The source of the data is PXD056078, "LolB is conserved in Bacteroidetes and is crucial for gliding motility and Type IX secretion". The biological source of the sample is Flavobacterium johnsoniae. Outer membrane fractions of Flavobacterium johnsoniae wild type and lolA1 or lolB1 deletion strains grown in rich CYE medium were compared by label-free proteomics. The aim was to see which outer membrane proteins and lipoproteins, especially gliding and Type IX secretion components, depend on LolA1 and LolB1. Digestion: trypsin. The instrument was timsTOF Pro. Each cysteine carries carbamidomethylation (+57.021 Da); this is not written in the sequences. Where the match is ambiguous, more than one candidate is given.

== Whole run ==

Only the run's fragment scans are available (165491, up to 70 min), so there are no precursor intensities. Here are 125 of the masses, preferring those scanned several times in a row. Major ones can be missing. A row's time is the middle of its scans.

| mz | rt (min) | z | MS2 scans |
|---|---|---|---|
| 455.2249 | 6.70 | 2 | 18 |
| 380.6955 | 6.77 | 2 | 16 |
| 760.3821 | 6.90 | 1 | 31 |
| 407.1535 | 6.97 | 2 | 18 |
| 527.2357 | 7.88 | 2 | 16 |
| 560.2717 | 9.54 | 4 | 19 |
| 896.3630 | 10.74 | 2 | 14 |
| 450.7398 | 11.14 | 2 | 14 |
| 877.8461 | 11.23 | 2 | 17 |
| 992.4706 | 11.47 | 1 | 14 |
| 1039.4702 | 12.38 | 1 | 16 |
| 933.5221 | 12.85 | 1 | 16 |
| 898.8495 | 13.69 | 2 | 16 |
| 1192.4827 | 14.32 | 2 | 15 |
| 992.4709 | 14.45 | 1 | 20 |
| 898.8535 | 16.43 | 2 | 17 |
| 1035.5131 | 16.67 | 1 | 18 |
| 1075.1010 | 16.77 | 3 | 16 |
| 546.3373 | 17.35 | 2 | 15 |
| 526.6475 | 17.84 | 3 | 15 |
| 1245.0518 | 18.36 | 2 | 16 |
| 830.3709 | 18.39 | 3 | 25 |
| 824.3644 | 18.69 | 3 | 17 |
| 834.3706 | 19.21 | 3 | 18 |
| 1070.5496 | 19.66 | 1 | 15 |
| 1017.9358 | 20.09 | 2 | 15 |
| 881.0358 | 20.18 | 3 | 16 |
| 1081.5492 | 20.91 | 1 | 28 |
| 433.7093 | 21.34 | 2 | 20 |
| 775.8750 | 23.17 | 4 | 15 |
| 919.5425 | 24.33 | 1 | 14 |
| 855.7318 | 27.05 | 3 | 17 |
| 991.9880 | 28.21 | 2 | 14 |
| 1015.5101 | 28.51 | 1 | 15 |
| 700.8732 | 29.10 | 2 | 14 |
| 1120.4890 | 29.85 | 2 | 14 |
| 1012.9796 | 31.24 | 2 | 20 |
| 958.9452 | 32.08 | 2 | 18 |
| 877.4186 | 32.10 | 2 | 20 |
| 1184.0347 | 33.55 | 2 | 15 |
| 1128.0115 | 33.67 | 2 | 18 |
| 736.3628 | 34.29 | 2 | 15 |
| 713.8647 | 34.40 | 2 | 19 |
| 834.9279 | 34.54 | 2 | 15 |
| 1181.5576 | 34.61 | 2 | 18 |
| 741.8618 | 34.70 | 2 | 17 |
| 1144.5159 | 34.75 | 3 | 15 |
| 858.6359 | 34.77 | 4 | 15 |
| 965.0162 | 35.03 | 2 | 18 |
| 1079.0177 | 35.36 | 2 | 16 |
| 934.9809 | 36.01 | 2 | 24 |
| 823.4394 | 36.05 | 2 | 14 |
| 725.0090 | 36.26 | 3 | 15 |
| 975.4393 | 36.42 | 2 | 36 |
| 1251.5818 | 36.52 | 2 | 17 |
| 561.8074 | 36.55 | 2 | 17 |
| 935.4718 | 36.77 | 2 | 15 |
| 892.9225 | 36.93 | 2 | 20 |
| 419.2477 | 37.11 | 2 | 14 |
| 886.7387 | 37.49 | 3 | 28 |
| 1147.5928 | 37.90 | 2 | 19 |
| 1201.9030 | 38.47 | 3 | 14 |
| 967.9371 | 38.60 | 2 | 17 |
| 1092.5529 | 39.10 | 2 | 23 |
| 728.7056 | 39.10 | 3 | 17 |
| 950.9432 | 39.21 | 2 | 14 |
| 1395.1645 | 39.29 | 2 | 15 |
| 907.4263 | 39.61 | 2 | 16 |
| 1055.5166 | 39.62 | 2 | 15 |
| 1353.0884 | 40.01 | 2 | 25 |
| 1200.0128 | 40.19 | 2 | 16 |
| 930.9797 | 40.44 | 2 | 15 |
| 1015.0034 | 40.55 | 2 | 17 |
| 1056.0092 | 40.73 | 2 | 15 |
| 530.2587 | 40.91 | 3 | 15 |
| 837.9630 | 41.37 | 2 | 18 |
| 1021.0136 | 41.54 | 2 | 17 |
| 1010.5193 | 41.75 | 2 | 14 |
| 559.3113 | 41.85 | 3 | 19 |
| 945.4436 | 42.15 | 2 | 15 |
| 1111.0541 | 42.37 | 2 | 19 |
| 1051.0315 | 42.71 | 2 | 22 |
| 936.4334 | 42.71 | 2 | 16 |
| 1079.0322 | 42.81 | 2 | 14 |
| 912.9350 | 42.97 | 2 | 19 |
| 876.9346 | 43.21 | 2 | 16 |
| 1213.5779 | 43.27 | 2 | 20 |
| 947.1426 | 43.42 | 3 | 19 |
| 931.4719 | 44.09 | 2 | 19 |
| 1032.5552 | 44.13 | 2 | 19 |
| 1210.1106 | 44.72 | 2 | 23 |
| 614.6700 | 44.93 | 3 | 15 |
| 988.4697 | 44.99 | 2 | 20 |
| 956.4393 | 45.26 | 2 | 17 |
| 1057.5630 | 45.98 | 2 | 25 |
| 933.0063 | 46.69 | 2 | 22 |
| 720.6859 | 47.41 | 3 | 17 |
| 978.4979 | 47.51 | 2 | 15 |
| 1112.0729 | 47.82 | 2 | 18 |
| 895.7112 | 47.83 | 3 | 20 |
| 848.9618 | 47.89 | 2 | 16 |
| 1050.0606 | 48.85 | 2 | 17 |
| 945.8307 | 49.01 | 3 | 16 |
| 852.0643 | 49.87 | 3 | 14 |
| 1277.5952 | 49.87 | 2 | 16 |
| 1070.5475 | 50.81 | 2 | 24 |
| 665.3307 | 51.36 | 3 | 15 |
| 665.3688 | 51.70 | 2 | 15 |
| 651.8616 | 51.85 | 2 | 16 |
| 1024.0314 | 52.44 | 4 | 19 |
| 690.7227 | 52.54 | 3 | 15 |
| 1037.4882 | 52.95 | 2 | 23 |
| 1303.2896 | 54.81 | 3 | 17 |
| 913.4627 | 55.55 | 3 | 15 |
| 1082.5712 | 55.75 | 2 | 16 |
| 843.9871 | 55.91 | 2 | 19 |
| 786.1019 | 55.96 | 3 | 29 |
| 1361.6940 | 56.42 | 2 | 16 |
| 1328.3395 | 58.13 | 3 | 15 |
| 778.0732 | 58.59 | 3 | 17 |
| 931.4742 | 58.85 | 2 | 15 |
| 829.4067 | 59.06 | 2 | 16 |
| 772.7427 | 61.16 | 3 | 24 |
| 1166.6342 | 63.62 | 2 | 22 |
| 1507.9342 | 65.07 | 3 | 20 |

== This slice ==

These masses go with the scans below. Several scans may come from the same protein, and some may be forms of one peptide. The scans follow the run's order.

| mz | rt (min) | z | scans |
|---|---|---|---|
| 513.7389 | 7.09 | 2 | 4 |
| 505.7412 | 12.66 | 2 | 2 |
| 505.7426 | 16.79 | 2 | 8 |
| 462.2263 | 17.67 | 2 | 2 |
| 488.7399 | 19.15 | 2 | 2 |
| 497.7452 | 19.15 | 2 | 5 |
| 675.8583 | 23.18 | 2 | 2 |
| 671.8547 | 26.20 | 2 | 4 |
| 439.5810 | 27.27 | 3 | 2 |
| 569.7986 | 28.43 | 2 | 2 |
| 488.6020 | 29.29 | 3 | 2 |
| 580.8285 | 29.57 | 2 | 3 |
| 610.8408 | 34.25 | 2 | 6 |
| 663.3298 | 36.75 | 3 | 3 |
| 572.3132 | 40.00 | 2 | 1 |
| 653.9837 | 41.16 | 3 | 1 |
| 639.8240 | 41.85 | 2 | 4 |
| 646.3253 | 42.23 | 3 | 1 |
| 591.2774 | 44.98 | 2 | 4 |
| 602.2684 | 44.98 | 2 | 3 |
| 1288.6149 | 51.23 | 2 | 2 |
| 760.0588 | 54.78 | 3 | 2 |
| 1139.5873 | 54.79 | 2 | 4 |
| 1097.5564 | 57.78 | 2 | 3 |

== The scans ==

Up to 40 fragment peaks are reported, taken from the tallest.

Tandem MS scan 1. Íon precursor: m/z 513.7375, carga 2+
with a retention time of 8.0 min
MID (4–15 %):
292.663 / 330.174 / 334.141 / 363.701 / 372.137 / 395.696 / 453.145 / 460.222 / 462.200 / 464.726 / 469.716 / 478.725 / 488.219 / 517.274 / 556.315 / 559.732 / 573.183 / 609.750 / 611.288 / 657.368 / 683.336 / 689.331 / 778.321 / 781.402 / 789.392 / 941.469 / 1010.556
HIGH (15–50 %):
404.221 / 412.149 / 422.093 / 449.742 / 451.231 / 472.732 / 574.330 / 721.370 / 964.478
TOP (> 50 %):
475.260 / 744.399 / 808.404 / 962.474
Ions assigned:
404.221 → y4
475.260 → y5 +A
574.330 → y6 +V
721.370 → y7 +M(ox)
808.404 → y8 +S
453.145 → b4
330.174 → y3-NH3
556.315 → y6-H2O
657.368 → y7-CH4SO
744.399 → y8-CH4SO
395.696 → y8-H2O²⁺
469.716 → y9-NH3²⁺
488.219 → b5-CH4SO
334.141 → internal SM(ox)V
Peptide: AM(ox)SM(ox)VAGTAR, 0.99
Source protein: Large ribosomal subunit protein uL11 (rplK, A5FIK2)

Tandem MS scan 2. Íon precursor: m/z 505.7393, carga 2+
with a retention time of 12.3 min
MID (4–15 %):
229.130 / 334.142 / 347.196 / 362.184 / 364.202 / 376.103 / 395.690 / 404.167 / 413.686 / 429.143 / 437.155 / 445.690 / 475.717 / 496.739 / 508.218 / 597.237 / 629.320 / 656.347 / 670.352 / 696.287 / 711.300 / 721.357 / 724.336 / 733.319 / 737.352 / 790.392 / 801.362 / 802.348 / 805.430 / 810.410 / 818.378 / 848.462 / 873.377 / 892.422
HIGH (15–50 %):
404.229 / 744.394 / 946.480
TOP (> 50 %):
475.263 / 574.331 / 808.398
Against scan 1, the neutral mass is about 16.00 Da lighter. The peaks in common include scan 1's y4, y5, y6, y7 and y8. Moved by the same mass: that scan's b4 to 437.155.
Ions assigned:
404.229 → y4
475.263 → y5 +A
574.331 → y6 +V
721.357 → y7 +M(ox)
808.398 → y8 +S
437.155 → b4
229.130 → y2-NH3
790.392 → y8-H2O
395.690 → y8-H2O²⁺
496.739 → p-H2O²⁺
334.142 → internal SM(ox)V
Peptide: AMSM(ox)VAGTAR, 0.99
Source protein: Large ribosomal subunit protein uL11 (rplK, A5FIK2)

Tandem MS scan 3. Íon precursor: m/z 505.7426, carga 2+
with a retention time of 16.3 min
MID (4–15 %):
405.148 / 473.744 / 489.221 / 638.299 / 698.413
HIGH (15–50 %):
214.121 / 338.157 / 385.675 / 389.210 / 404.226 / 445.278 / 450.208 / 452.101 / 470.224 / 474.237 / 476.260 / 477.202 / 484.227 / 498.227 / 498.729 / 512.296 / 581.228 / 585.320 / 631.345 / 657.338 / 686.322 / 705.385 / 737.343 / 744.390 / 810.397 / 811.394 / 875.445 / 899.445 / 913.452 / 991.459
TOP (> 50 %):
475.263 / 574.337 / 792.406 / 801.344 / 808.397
The same precursor as scan 2, but 4 min later. A modification may sit on another residue here, which would move the fragments between the two sites. Recurring here: scan 2's y4, y5 and y6.
Ions assigned:
404.226 → y4
475.263 → y5 +A
574.337 → y6 +V
792.406 → y8 +SM
470.224 → y9²⁺ +M(ox)
875.445 → y9-CH4SO
473.744 → p-CH4SO²⁺
Peptide: AM(ox)SMVAGTAR, 0.95
Source protein: Large ribosomal subunit protein uL11 (rplK, A5FIK2)

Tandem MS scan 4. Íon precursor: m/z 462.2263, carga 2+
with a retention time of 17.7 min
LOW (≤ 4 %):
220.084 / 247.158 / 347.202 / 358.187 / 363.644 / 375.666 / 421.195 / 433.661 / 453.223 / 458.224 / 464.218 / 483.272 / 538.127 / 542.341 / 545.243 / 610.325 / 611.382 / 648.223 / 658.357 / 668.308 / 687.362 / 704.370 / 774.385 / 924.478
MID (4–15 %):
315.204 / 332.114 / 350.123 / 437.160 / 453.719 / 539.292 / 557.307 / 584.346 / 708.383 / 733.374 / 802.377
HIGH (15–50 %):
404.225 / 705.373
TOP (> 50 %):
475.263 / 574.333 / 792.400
Compared with scan 2, this peptide measures about 87.03 Da lighter. The peaks in common include that scan's y4, y5 and y6. Moved by the same mass: scan 2's b4 to 350.123 (b3 here).
Ions assigned:
347.202 → y3 +TAR
404.225 → y4 +G
475.263 → y5 +A
574.333 → y6 +V
705.373 → y7 +M
792.400 → y8 +S
350.123 → b3 +MSM
557.307 → y6-NH3
687.362 → y7-H2O
774.385 → y8-H2O
332.114 → b3-H2O
453.223 → p-H2O²⁺
453.719 → p-NH3²⁺
Peptide: MSMVAGTAR, 0.99
Source protein: Large ribosomal subunit protein uL11 (rplK, A5FIK2)

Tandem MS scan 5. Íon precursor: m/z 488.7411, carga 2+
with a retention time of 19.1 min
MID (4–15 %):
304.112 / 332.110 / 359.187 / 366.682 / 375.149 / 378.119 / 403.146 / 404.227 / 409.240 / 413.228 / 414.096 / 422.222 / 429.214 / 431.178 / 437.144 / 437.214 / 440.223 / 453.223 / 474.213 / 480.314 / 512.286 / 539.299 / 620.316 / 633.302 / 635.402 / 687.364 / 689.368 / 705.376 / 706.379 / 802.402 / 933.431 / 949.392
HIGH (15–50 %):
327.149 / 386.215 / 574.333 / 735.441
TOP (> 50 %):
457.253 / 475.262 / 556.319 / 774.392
Ions assigned:
386.215 → y4
457.253 → y5 +A
556.319 → y6 +V
687.364 → y7 +M
774.392 → y8 +S
453.223 → y9²⁺ +M
440.223 → y5-NH3
539.299 → y6-NH3
403.146 → b4-H2O
Peptide: AMSMVAGT(-h2o)AR, 0.55; or AMS(-h2o)MVAGTAR, 0.25
Source protein: Large ribosomal subunit protein uL11 (rplK, A5FIK2), if the peptide is right

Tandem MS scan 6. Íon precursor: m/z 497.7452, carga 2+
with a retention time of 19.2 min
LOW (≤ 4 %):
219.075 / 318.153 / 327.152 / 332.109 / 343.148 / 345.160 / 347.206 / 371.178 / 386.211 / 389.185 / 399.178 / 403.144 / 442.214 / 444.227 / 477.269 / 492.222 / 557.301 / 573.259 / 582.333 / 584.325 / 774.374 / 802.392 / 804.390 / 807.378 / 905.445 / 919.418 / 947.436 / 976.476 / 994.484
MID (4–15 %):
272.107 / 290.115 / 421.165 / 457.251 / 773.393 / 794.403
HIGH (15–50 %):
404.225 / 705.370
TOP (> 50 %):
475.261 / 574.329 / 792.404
Relative to scan 2, the neutral mass is about 15.99 Da lighter. Recurring here: that scan's y4, y5 and y6. Shifted by that mass: scan 2's y7 to 705.370, y8 to 792.404.
Ions assigned:
347.206 → y3 +TAR
404.225 → y4 +G
475.261 → y5 +A
574.329 → y6 +V
705.370 → y7 +M
792.404 → y8 +S
290.115 → b3 +AMS
386.211 → y4-H2O
457.251 → y5-H2O
557.301 → y6-NH3
272.107 → b3-H2O
403.144 → b4-H2O
573.259 → b6-H2O
994.484 → p
389.185 → internal SMVA
Peptide: AMSMVAGTAR, 0.99
Source protein: Large ribosomal subunit protein uL11 (rplK, A5FIK2)

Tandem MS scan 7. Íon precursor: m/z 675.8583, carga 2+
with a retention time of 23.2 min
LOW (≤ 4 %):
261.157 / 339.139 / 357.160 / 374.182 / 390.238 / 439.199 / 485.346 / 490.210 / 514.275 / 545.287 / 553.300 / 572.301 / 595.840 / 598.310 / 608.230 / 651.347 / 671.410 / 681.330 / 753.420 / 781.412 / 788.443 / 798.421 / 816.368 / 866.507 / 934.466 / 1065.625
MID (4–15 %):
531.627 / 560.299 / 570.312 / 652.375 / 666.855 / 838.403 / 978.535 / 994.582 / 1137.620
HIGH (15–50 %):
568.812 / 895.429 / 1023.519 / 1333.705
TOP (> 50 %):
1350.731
Ions assigned:
390.238 → y3 +KDK
553.300 → y4 +Y
652.375 → y5 +V
753.420 → y6 +T
866.507 → y7 +I
994.582 → y8 +Q
595.840 → y10²⁺ +PV
357.160 → b3 +CPV
598.310 → b5 +QI
798.421 → b7 +TV
545.287 → b9²⁺ +YK
681.330 → b6-H2O
570.312 → a5
666.855 → p-H2O²⁺
Peptide: CPVQITVYKDK, 0.90
Source protein: Large ribosomal subunit protein uL11 (rplK, A5FIK2)

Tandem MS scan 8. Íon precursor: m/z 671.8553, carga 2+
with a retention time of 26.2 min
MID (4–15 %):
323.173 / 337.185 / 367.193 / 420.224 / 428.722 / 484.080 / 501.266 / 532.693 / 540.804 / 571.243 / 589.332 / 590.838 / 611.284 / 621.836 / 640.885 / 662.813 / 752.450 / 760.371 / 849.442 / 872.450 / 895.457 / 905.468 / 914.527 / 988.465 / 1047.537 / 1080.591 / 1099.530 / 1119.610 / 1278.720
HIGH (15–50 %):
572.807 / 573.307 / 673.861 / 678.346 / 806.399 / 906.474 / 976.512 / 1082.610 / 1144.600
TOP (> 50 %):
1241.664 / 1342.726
Ions assigned:
678.346 → y6
806.399 → y7 +Q
905.468 → y8 +V
976.512 → y9 +A
1047.537 → y10 +A
1144.600 → y11 +P
572.807 → y11²⁺
1241.664 → y12 +P
367.193 → b4
501.266 → y5-CH4SO
540.804 → y11-CH4SO²⁺
420.224 → b5-H2O
337.185 → internal PPAA
Peptide: TPPAAVQLM(ox)EAAK, 0.99
Source protein: Large ribosomal subunit protein uL11 (rplK, A5FIK2)

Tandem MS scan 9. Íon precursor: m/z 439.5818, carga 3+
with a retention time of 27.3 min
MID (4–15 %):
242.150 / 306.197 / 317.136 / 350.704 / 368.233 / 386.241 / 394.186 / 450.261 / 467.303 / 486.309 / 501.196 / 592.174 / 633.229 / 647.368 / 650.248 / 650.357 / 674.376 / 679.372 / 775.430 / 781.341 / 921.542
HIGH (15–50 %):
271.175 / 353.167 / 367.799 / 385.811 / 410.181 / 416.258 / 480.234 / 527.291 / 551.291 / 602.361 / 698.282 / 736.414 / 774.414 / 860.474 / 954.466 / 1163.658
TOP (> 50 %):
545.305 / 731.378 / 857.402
Ions assigned:
416.258 → y3 +QIR
545.305 → y4 +E
731.378 → y5 +W
386.241 → b4
271.175 → y2-NH3
527.291 → y4-H2O
368.233 → b4-H2O
467.303 → b5-H2O
Peptide: KVASVTWEQIR, 0.90
Source protein: Large ribosomal subunit protein uL11 (rplK, A5FIK2)

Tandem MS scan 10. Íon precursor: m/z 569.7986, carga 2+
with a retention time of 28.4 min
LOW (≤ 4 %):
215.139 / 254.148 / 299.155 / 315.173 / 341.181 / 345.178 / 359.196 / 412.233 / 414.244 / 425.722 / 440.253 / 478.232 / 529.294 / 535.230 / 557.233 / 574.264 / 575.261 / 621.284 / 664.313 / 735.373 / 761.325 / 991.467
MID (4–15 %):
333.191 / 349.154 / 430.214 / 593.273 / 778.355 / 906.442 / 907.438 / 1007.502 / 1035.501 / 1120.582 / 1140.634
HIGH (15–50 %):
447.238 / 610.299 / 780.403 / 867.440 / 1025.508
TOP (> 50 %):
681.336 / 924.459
Ions assigned:
333.191 → y2 +WK
447.238 → y3 +N
610.299 → y4 +Y
681.336 → y5 +A
780.403 → y6 +V
867.440 → y7 +S
924.459 → y8 +G
1025.508 → y9 +T
215.139 → b2 +LT
359.196 → b4 +GS
529.294 → b6 +VA
430.214 → y3-NH3
593.273 → y4-NH3
664.313 → y5-NH3
906.442 → y8-H2O
907.438 → y8-NH3
1007.502 → y9-H2O
254.148 → b3-H2O
341.181 → b4-H2O
440.253 → b5-H2O
345.178 → internal TGSV
349.154 → internal AYN
535.230 → internal AYNW
Peptide: LTGSVAYNWK, 0.99
Source protein: TonB-dependent receptor (Fjoh_0091, A5FNU5)

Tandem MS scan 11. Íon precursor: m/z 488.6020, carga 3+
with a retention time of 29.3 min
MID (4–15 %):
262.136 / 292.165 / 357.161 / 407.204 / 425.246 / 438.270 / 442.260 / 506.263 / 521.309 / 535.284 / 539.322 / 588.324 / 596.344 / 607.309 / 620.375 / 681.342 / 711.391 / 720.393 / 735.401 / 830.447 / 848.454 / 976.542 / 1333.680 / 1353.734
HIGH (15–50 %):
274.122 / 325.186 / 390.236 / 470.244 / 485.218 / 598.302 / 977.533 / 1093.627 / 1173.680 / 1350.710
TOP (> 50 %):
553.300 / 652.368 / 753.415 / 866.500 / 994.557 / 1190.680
Against scan 7, the neutral mass is about 113.08 Da heavier. Shared peaks include scan 7's y3, y4, y5, y6 and y7. Moved by the same mass: that scan's b3 to 470.244 (b4 here), b5 to 711.391 (b6 here).
Ions assigned:
390.236 → y3 +KDK
553.300 → y4 +Y
652.368 → y5 +V
753.415 → y6 +T
866.500 → y7 +I
994.557 → y8 +Q
1093.627 → y9 +V
1190.680 → y10 +P
1350.710 → y11 +C
274.122 → b2 +IC
470.244 → b4 +PV
598.302 → b5 +Q
711.391 → b6 +I
535.284 → y4-H2O
735.401 → y6-H2O
976.542 → y8-H2O
977.533 → y8-NH3
1333.680 → y11-NH3
292.165 → internal YK
325.186 → internal PVQ
357.161 → internal CPV
438.270 → internal PVQI
485.218 → internal CPVQ
506.263 → internal VYKD
539.322 → internal PVQIT
Peptide: ICPVQITVYKDK, 0.99
Source protein: Large ribosomal subunit protein uL11 (rplK, A5FIK2)

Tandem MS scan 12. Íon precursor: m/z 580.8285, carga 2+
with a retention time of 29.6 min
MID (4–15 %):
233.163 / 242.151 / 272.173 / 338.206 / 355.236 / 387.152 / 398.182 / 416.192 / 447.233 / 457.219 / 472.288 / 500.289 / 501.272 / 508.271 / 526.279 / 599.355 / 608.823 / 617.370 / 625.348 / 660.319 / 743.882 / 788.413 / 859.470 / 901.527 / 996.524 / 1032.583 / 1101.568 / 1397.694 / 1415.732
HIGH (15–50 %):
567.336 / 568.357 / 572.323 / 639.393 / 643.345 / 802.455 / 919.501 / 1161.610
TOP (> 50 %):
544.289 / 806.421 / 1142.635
Ions assigned:
447.233 → y3 +YHK
544.289 → y4 +P
643.345 → y5 +V
806.421 → y6 +Y
919.501 → y7 +I
1032.583 → y8 +L
242.151 → b2 +QL
355.236 → b3 +I
617.370 → b5 +YV
526.279 → y4-H2O
338.206 → b3-NH3
500.289 → b4-H2O
501.272 → b4-NH3
599.355 → b5-H2O
859.470 → b7-H2O
996.524 → b8-H2O
572.323 → p-NH3²⁺
398.182 → internal PYH
Peptide: QLIYVPYHK, 0.99
Source protein: TonB-dependent receptor (Fjoh_0091, A5FNU5)

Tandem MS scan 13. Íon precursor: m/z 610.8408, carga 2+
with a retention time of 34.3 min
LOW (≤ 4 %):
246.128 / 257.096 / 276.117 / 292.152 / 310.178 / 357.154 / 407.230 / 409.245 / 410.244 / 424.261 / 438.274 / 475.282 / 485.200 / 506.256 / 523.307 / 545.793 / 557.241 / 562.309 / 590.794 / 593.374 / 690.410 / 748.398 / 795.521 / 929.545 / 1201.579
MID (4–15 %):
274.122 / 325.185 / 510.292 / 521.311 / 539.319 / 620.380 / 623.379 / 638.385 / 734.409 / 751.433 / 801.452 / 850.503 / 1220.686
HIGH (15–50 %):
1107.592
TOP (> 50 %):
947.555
Compared with scan 11, the neutral mass is about 243.12 Da lighter. Recurring here: scan 11's b2. Moved by the same mass: scan 11's y4 to 310.178 (y2 here), y5 to 409.245 (y3 here), y6 to 510.292 (y4 here), y7 to 623.379 (y5 here), y8 to 751.433 (y6 here).
Ions assigned:
310.178 → y2 +YK
409.245 → y3 +V
510.292 → y4 +T
623.379 → y5 +I
751.433 → y6 +Q
850.503 → y7 +V
947.555 → y8 +P
1107.592 → y9 +C
274.122 → b2 +IC
734.409 → y6-NH3
929.545 → y8-H2O
246.128 → a2
325.185 → internal PVQ
438.274 → internal PVQI
539.319 → internal PVQIT
638.385 → internal PVQITV
Peptide: ICPVQITVYK, 0.99
Source protein: Large ribosomal subunit protein uL11 (rplK, A5FIK2)

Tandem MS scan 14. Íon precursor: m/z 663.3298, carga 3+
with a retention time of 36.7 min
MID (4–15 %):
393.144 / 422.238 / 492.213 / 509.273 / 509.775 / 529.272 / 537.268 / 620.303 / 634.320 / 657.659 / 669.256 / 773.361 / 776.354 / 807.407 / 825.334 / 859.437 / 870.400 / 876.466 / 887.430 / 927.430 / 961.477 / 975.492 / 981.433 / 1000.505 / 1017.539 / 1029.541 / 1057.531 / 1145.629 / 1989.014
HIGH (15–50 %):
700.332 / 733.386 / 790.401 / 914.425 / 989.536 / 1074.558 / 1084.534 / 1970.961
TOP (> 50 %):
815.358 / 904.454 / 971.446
Ions assigned:
422.238 → y4
537.268 → y5 +D
700.332 → y6 +Y
815.358 → y7 +D
914.425 → y8 +V
971.446 → y9 +G
1084.534 → y10 +I
634.320 → b5
733.386 → b6 +V
904.454 → b8 +GN
1017.539 → b9 +I
509.273 → b9²⁺
1074.558 → b10 +G
887.430 → b8-NH3
1000.505 → b9-NH3
1057.531 → b10-NH3
529.272 → b10-NH3²⁺
989.536 → a9
657.659 → p-NH3³⁺
393.144 → internal DYN
492.213 → internal DYNV
Peptide: IKDYNVGNIGVDYDFGAK, 0.99
Source protein: TonB-dependent receptor (Fjoh_0091, A5FNU5)

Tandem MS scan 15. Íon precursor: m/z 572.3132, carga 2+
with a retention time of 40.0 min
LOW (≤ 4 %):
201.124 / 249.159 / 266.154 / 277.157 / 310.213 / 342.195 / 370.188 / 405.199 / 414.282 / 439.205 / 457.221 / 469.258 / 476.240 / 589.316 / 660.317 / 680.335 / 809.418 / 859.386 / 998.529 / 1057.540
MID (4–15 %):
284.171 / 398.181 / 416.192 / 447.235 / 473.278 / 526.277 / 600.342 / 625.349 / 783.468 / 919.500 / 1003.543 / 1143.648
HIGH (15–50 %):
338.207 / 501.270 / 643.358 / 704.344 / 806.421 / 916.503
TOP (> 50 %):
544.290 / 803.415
Relative to scan 12, this peptide measures about 17.03 Da lighter. Recurring here: scan 12's y3, y4, y5, y6 and y7. Moved by the same mass: scan 12's b3 to 338.207, b5 to 600.342.
Ions assigned:
284.171 → y2 +HK
447.235 → y3 +Y
544.290 → y4 +P
643.358 → y5 +V
806.421 → y6 +Y
919.500 → y7 +I
338.207 → b3 +(pyro)-QLI
501.270 → b4 +Y
600.342 → b5 +V
526.277 → y4-H2O
310.213 → a3
473.278 → a4
249.159 → internal IY-CO
277.157 → internal IY
398.181 → internal PYH
Peptide: (pyro)-QLIYVPYHK, 0.99
Source protein: TonB-dependent receptor (Fjoh_0091, A5FNU5)
Likely co-fragmented peptide: DLIVDIAEEK, 2+, precursor 572.81. Ions: y3 405.199, y5 589.316, y6 704.344, y7 803.415, y8 916.503

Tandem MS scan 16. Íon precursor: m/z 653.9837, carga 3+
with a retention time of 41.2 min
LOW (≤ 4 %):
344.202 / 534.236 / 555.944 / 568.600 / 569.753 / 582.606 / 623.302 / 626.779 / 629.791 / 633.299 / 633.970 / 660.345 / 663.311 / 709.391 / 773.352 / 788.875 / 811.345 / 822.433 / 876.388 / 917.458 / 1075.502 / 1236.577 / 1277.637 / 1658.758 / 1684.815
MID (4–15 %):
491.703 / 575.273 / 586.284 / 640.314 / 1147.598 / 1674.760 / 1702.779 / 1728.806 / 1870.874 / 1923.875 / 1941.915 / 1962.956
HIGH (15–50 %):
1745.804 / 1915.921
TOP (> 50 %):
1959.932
Ions assigned:
822.433 → y7
586.284 → y10²⁺ +PD(al)L
773.352 → y13²⁺ +DKM
1674.760 → y14 +E
1745.804 → y15 +A
582.606 → y15³⁺
569.753 → b10²⁺
626.779 → b11²⁺ +N
1684.815 → b15
1728.806 → y15-NH3
1959.932 → p
Peptide: TIAEDKMPDLNAFTIEK, carrying an aluminium ion in place of three protons (+23.958 Da) at an undetermined site, 0.40
Source protein: Large ribosomal subunit protein uL11 (rplK, A5FIK2), if the peptide is right

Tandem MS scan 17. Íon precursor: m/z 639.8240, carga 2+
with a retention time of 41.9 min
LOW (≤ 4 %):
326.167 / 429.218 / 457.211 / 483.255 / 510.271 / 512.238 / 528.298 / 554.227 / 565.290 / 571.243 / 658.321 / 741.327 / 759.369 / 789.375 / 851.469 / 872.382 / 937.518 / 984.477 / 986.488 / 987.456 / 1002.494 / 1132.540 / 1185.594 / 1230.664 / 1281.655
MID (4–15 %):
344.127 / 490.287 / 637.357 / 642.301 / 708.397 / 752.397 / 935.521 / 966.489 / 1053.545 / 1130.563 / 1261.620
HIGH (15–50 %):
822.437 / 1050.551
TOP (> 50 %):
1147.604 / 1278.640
Ions assigned:
490.287 → y4
637.357 → y5 +F
708.397 → y6 +A
822.437 → y7 +N
935.521 → y8 +L
1050.551 → y9 +D
1147.604 → y10 +P
344.127 → b3 +MPD
457.211 → b4 +L
642.301 → b6 +NA
789.375 → b7 +F
1132.540 → b10 +TIE
1130.563 → y10-NH3
554.227 → b5-NH3
429.218 → a4
1278.640 → p
658.321 → internal PDLNAF
Peptide: MPDLNAFTIEK, 0.99
Source protein: Large ribosomal subunit protein uL11 (rplK, A5FIK2)

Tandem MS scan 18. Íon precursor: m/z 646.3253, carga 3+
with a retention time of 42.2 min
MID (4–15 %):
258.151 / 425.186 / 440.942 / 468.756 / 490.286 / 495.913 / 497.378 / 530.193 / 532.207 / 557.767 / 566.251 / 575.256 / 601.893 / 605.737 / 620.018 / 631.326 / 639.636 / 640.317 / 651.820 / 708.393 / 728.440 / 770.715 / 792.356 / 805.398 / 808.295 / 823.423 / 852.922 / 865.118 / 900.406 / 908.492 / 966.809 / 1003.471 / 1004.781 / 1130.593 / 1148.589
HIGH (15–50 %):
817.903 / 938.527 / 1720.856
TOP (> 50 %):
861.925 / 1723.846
Ions assigned:
490.286 → y4
708.393 → y6 +AF
823.423 → y7 +N(deam)
468.756 → y8²⁺ +L
1148.589 → y10 +PD
640.317 → y11²⁺ +M
861.925 → y15²⁺
557.767 → b10²⁺
805.398 → y7-H2O
1130.593 → y10-H2O
852.922 → y15-H2O²⁺
Peptide: TIAEDKMPDLN(deam)AFTIEK, 0.90
Source protein: Large ribosomal subunit protein uL11 (rplK, A5FIK2)

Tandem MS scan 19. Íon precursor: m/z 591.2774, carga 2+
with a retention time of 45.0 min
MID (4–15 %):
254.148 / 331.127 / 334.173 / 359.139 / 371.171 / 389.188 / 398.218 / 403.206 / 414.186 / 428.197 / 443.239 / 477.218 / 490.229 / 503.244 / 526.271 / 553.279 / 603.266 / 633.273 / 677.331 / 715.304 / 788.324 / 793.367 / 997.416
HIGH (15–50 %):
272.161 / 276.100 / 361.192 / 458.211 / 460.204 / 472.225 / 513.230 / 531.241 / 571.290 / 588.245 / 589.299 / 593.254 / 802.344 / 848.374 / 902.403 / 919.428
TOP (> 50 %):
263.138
Ions assigned:
263.138 → y2 +PF
334.173 → y3 +A
593.254 → y6 +SGD
793.367 → y8 +TV
276.100 → b3 +SMG
389.188 → b4 +I
490.229 → b5 +T
589.299 → b6 +V
848.374 → b9 +SGD
919.428 → b10 +A
371.171 → b4-H2O
472.225 → b5-H2O
571.290 → b6-H2O
254.148 → internal GIT-H2O
272.161 → internal GIT
Peptide: SMGITVSGDAPF, 0.99
Source protein: Large ribosomal subunit protein uL11 (rplK, A5FIK2)

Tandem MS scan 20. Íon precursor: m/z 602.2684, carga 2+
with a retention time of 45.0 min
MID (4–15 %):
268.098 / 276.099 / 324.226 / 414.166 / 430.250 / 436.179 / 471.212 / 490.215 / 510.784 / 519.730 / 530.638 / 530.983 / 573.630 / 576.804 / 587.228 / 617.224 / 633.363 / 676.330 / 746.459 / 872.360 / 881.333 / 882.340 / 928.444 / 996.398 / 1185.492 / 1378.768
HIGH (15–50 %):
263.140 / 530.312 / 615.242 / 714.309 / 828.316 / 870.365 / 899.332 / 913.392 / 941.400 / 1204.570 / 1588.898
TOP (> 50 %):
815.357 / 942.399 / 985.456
Against scan 19, the neutral mass is about 21.98 Da heavier. The peaks in common include scan 19's b3 and y2. Moved by the same mass: scan 19's b9 to 870.365, b10 to 941.400, y6 to 615.242, y8 to 815.357.
Ions assigned:
263.140 → y2 +PF
615.242 → y6
714.309 → y7 +V
815.357 → y8 +T
928.444 → y9 +I
985.456 → y10 +G
276.099 → b3 +SMG
676.330 → b7
870.365 → b9 +GD(na)
941.400 → b10 +A
Peptide: SMGITVSGDAPF with a sodium ion in place of a proton (+21.982 Da) (unlocalised), 0.90
Source protein: Large ribosomal subunit protein uL11 (rplK, A5FIK2)

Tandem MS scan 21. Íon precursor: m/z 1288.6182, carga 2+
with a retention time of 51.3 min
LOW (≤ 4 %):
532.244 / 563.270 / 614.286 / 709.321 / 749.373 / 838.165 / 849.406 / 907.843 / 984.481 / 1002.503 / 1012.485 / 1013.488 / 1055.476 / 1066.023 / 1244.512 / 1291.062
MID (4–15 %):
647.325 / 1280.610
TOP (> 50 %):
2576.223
Ions assigned:
647.325 → y5
849.406 → y7 +TT
1012.485 → y8 +Y
1002.503 → b8
1280.610 → y11-NH3
709.321 → b6-NH3
984.481 → b8-H2O
2576.223 → p
Peptide: LSSYFQYLYNGEVYTTPFNNR, 0.60
Source protein: TonB-dependent receptor (Fjoh_0091, A5FNU5), if the peptide is right

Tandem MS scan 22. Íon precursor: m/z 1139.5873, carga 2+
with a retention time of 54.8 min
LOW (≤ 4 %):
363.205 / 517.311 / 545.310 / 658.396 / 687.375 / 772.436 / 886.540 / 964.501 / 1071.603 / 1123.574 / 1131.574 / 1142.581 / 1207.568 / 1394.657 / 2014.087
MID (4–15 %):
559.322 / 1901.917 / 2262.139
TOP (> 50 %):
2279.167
Ions assigned:
363.205 → y3 +TSR
559.322 → y5 +PV
687.375 → y6 +Q
964.501 → y8 +NY
1207.568 → y10 +NE
545.310 → b5
658.396 → b6 +L
772.436 → b7 +N
1071.603 → b9 +LW
Peptide: IGFQVLNLWNENYQPVTSR, 0.90
Source protein: TonB-dependent receptor (Fjoh_0091, A5FNU5)

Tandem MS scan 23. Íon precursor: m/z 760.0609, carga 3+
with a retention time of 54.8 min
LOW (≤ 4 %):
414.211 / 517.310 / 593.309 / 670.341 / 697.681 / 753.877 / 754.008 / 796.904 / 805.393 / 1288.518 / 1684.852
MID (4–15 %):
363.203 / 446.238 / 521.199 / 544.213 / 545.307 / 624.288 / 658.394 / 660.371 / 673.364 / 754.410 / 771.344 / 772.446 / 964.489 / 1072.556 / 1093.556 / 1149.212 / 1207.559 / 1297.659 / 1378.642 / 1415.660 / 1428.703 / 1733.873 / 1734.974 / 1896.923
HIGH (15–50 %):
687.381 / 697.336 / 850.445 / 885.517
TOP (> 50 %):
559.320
Same neutral mass as scan 22, in a different charge state and at about the same time. The peaks in common include that scan's b5, b6, b7, y3, y5, y6, y8 and y10.
Ions assigned:
363.203 → y3 +TSR
559.320 → y5 +PV
687.381 → y6 +Q
850.445 → y7 +Y
964.489 → y8 +N
1207.559 → y10 +NE
697.336 → y11²⁺ +W
753.877 → y12²⁺ +L
1733.873 → y14 +LN
446.238 → b4
545.307 → b5 +V
658.394 → b6 +L
772.446 → b7 +N
885.517 → b8 +L
1428.703 → b12
670.341 → y6-NH3
754.410 → b7-H2O
1297.659 → b11-NH3
521.199 → internal NENY
544.213 → internal WNEN
Peptide: IGFQVLNLWNENYQPVTSR, 0.99
Source protein: TonB-dependent receptor (Fjoh_0091, A5FNU5)

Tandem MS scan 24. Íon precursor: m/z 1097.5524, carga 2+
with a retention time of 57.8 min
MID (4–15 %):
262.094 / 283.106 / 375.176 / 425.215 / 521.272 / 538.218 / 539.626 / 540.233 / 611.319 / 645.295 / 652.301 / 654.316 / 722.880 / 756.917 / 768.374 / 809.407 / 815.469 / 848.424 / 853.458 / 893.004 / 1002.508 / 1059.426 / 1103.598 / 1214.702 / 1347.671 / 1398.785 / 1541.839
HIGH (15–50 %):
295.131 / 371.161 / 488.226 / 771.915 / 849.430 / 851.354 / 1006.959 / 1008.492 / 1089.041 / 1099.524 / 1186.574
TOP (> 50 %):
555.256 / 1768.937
Ions assigned:
295.131 → y2 +EF
1008.492 → y10
371.161 → b5
555.256 → b7 +PS
652.301 → b8 +P
848.424 → b10 +PV
1002.508 → b12 +GP
1768.937 → b21
538.218 → b7-NH3
1089.041 → p-NH3²⁺
Peptide: GGAANPSPPVGPALGAAGVNIMEF, 0.90
Source protein: Large ribosomal subunit protein uL11 (rplK, A5FIK2)

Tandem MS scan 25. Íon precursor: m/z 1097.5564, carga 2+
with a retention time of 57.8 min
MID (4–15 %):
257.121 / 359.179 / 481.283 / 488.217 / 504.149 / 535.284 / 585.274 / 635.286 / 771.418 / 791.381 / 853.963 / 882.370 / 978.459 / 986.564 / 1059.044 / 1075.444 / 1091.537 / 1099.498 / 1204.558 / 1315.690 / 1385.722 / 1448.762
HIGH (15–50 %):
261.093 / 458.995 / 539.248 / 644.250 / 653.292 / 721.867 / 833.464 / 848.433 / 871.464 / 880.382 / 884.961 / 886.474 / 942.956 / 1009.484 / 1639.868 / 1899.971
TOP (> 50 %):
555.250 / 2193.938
Ions assigned:
539.248 → y4
653.292 → y5 +N
1639.868 → y17
257.121 → b4
555.250 → b7 +NPS
848.433 → b10 +PPV
1385.722 → b17
1899.971 → b22
791.381 → y7-H2O
635.286 → b8-NH3
488.217 → internal NIME
535.284 → internal PSPPVG
Peptide: GGAANPSPPVGPALGAAGVNIMEF, 0.90
Source protein: Large ribosomal subunit protein uL11 (rplK, A5FIK2)

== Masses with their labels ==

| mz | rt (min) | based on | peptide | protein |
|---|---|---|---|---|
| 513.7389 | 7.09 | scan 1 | AM(ox)SM(ox)VAGTAR | rplK |
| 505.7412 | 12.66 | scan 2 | AMSM(ox)VAGTAR | rplK |
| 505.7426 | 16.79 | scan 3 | AM(ox)SMVAGTAR | rplK |
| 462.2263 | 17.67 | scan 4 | MSMVAGTAR | rplK |
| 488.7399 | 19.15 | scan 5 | AMSMVAGT(-h2o)AR (uncertain) | rplK, if the peptide is right |
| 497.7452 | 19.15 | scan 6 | AMSMVAGTAR | rplK |
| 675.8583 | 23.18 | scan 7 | CPVQITVYKDK | rplK |
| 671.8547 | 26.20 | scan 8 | TPPAAVQLM(ox)EAAK | rplK |
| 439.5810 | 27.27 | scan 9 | KVASVTWEQIR | rplK |
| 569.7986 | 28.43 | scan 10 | LTGSVAYNWK | TonB-dependent receptor (A5FNU5) |
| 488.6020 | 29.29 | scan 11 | ICPVQITVYKDK | rplK |
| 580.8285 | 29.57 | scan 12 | QLIYVPYHK | TonB-dependent receptor (A5FNU5) |
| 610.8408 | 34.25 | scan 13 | ICPVQITVYK | rplK |
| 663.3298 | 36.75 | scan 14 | IKDYNVGNIGVDYDFGAK | TonB-dependent receptor (A5FNU5) |
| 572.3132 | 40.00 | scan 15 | (pyro)-QLIYVPYHK | TonB-dependent receptor (A5FNU5) |
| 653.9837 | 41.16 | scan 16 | TIAEDKMPDLNAFTIEK plus an aluminium ion in place of three protons (+23.958 Da), site not determined (only a guess) | rplK, if the peptide is right |
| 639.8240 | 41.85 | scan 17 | MPDLNAFTIEK | rplK |
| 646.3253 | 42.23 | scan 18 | TIAEDKMPDLN(deam)AFTIEK | rplK |
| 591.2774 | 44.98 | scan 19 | SMGITVSGDAPF | rplK |
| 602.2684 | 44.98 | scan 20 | SMGITVSGDAPF with a sodium ion in place of a proton (+21.982 Da); the site is not settled | rplK |
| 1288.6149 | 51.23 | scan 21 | LSSYFQYLYNGEVYTTPFNNR (uncertain) | TonB-dependent receptor (A5FNU5), if the peptide is right |
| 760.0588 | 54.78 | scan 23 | IGFQVLNLWNENYQPVTSR | TonB-dependent receptor (A5FNU5) |
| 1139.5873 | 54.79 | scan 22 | IGFQVLNLWNENYQPVTSR | TonB-dependent receptor (A5FNU5) |
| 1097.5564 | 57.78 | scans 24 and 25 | GGAANPSPPVGPALGAAGVNIMEF | rplK |

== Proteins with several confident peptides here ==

- Scans 1, 2, 3, 4, 6, 7, 8, 9, 11, 13, 17, 18, 19, 20, 24 and 25: 11 peptides of Large ribosomal subunit protein uL11 (rplK, A5FIK2). These scans cover residues 15-38, 53-64, 72-84 and 96-145 of its 145 residues. Scans 5 and 16 may belong here too.
- Scans 10, 12, 14, 15, 22 and 23: 4 peptides of TonB-dependent receptor (Fjoh_0091, A5FNU5). These scans cover residues 508-526, 552-569 and 574-592 of its 607 residues. Scan 21 may belong here too.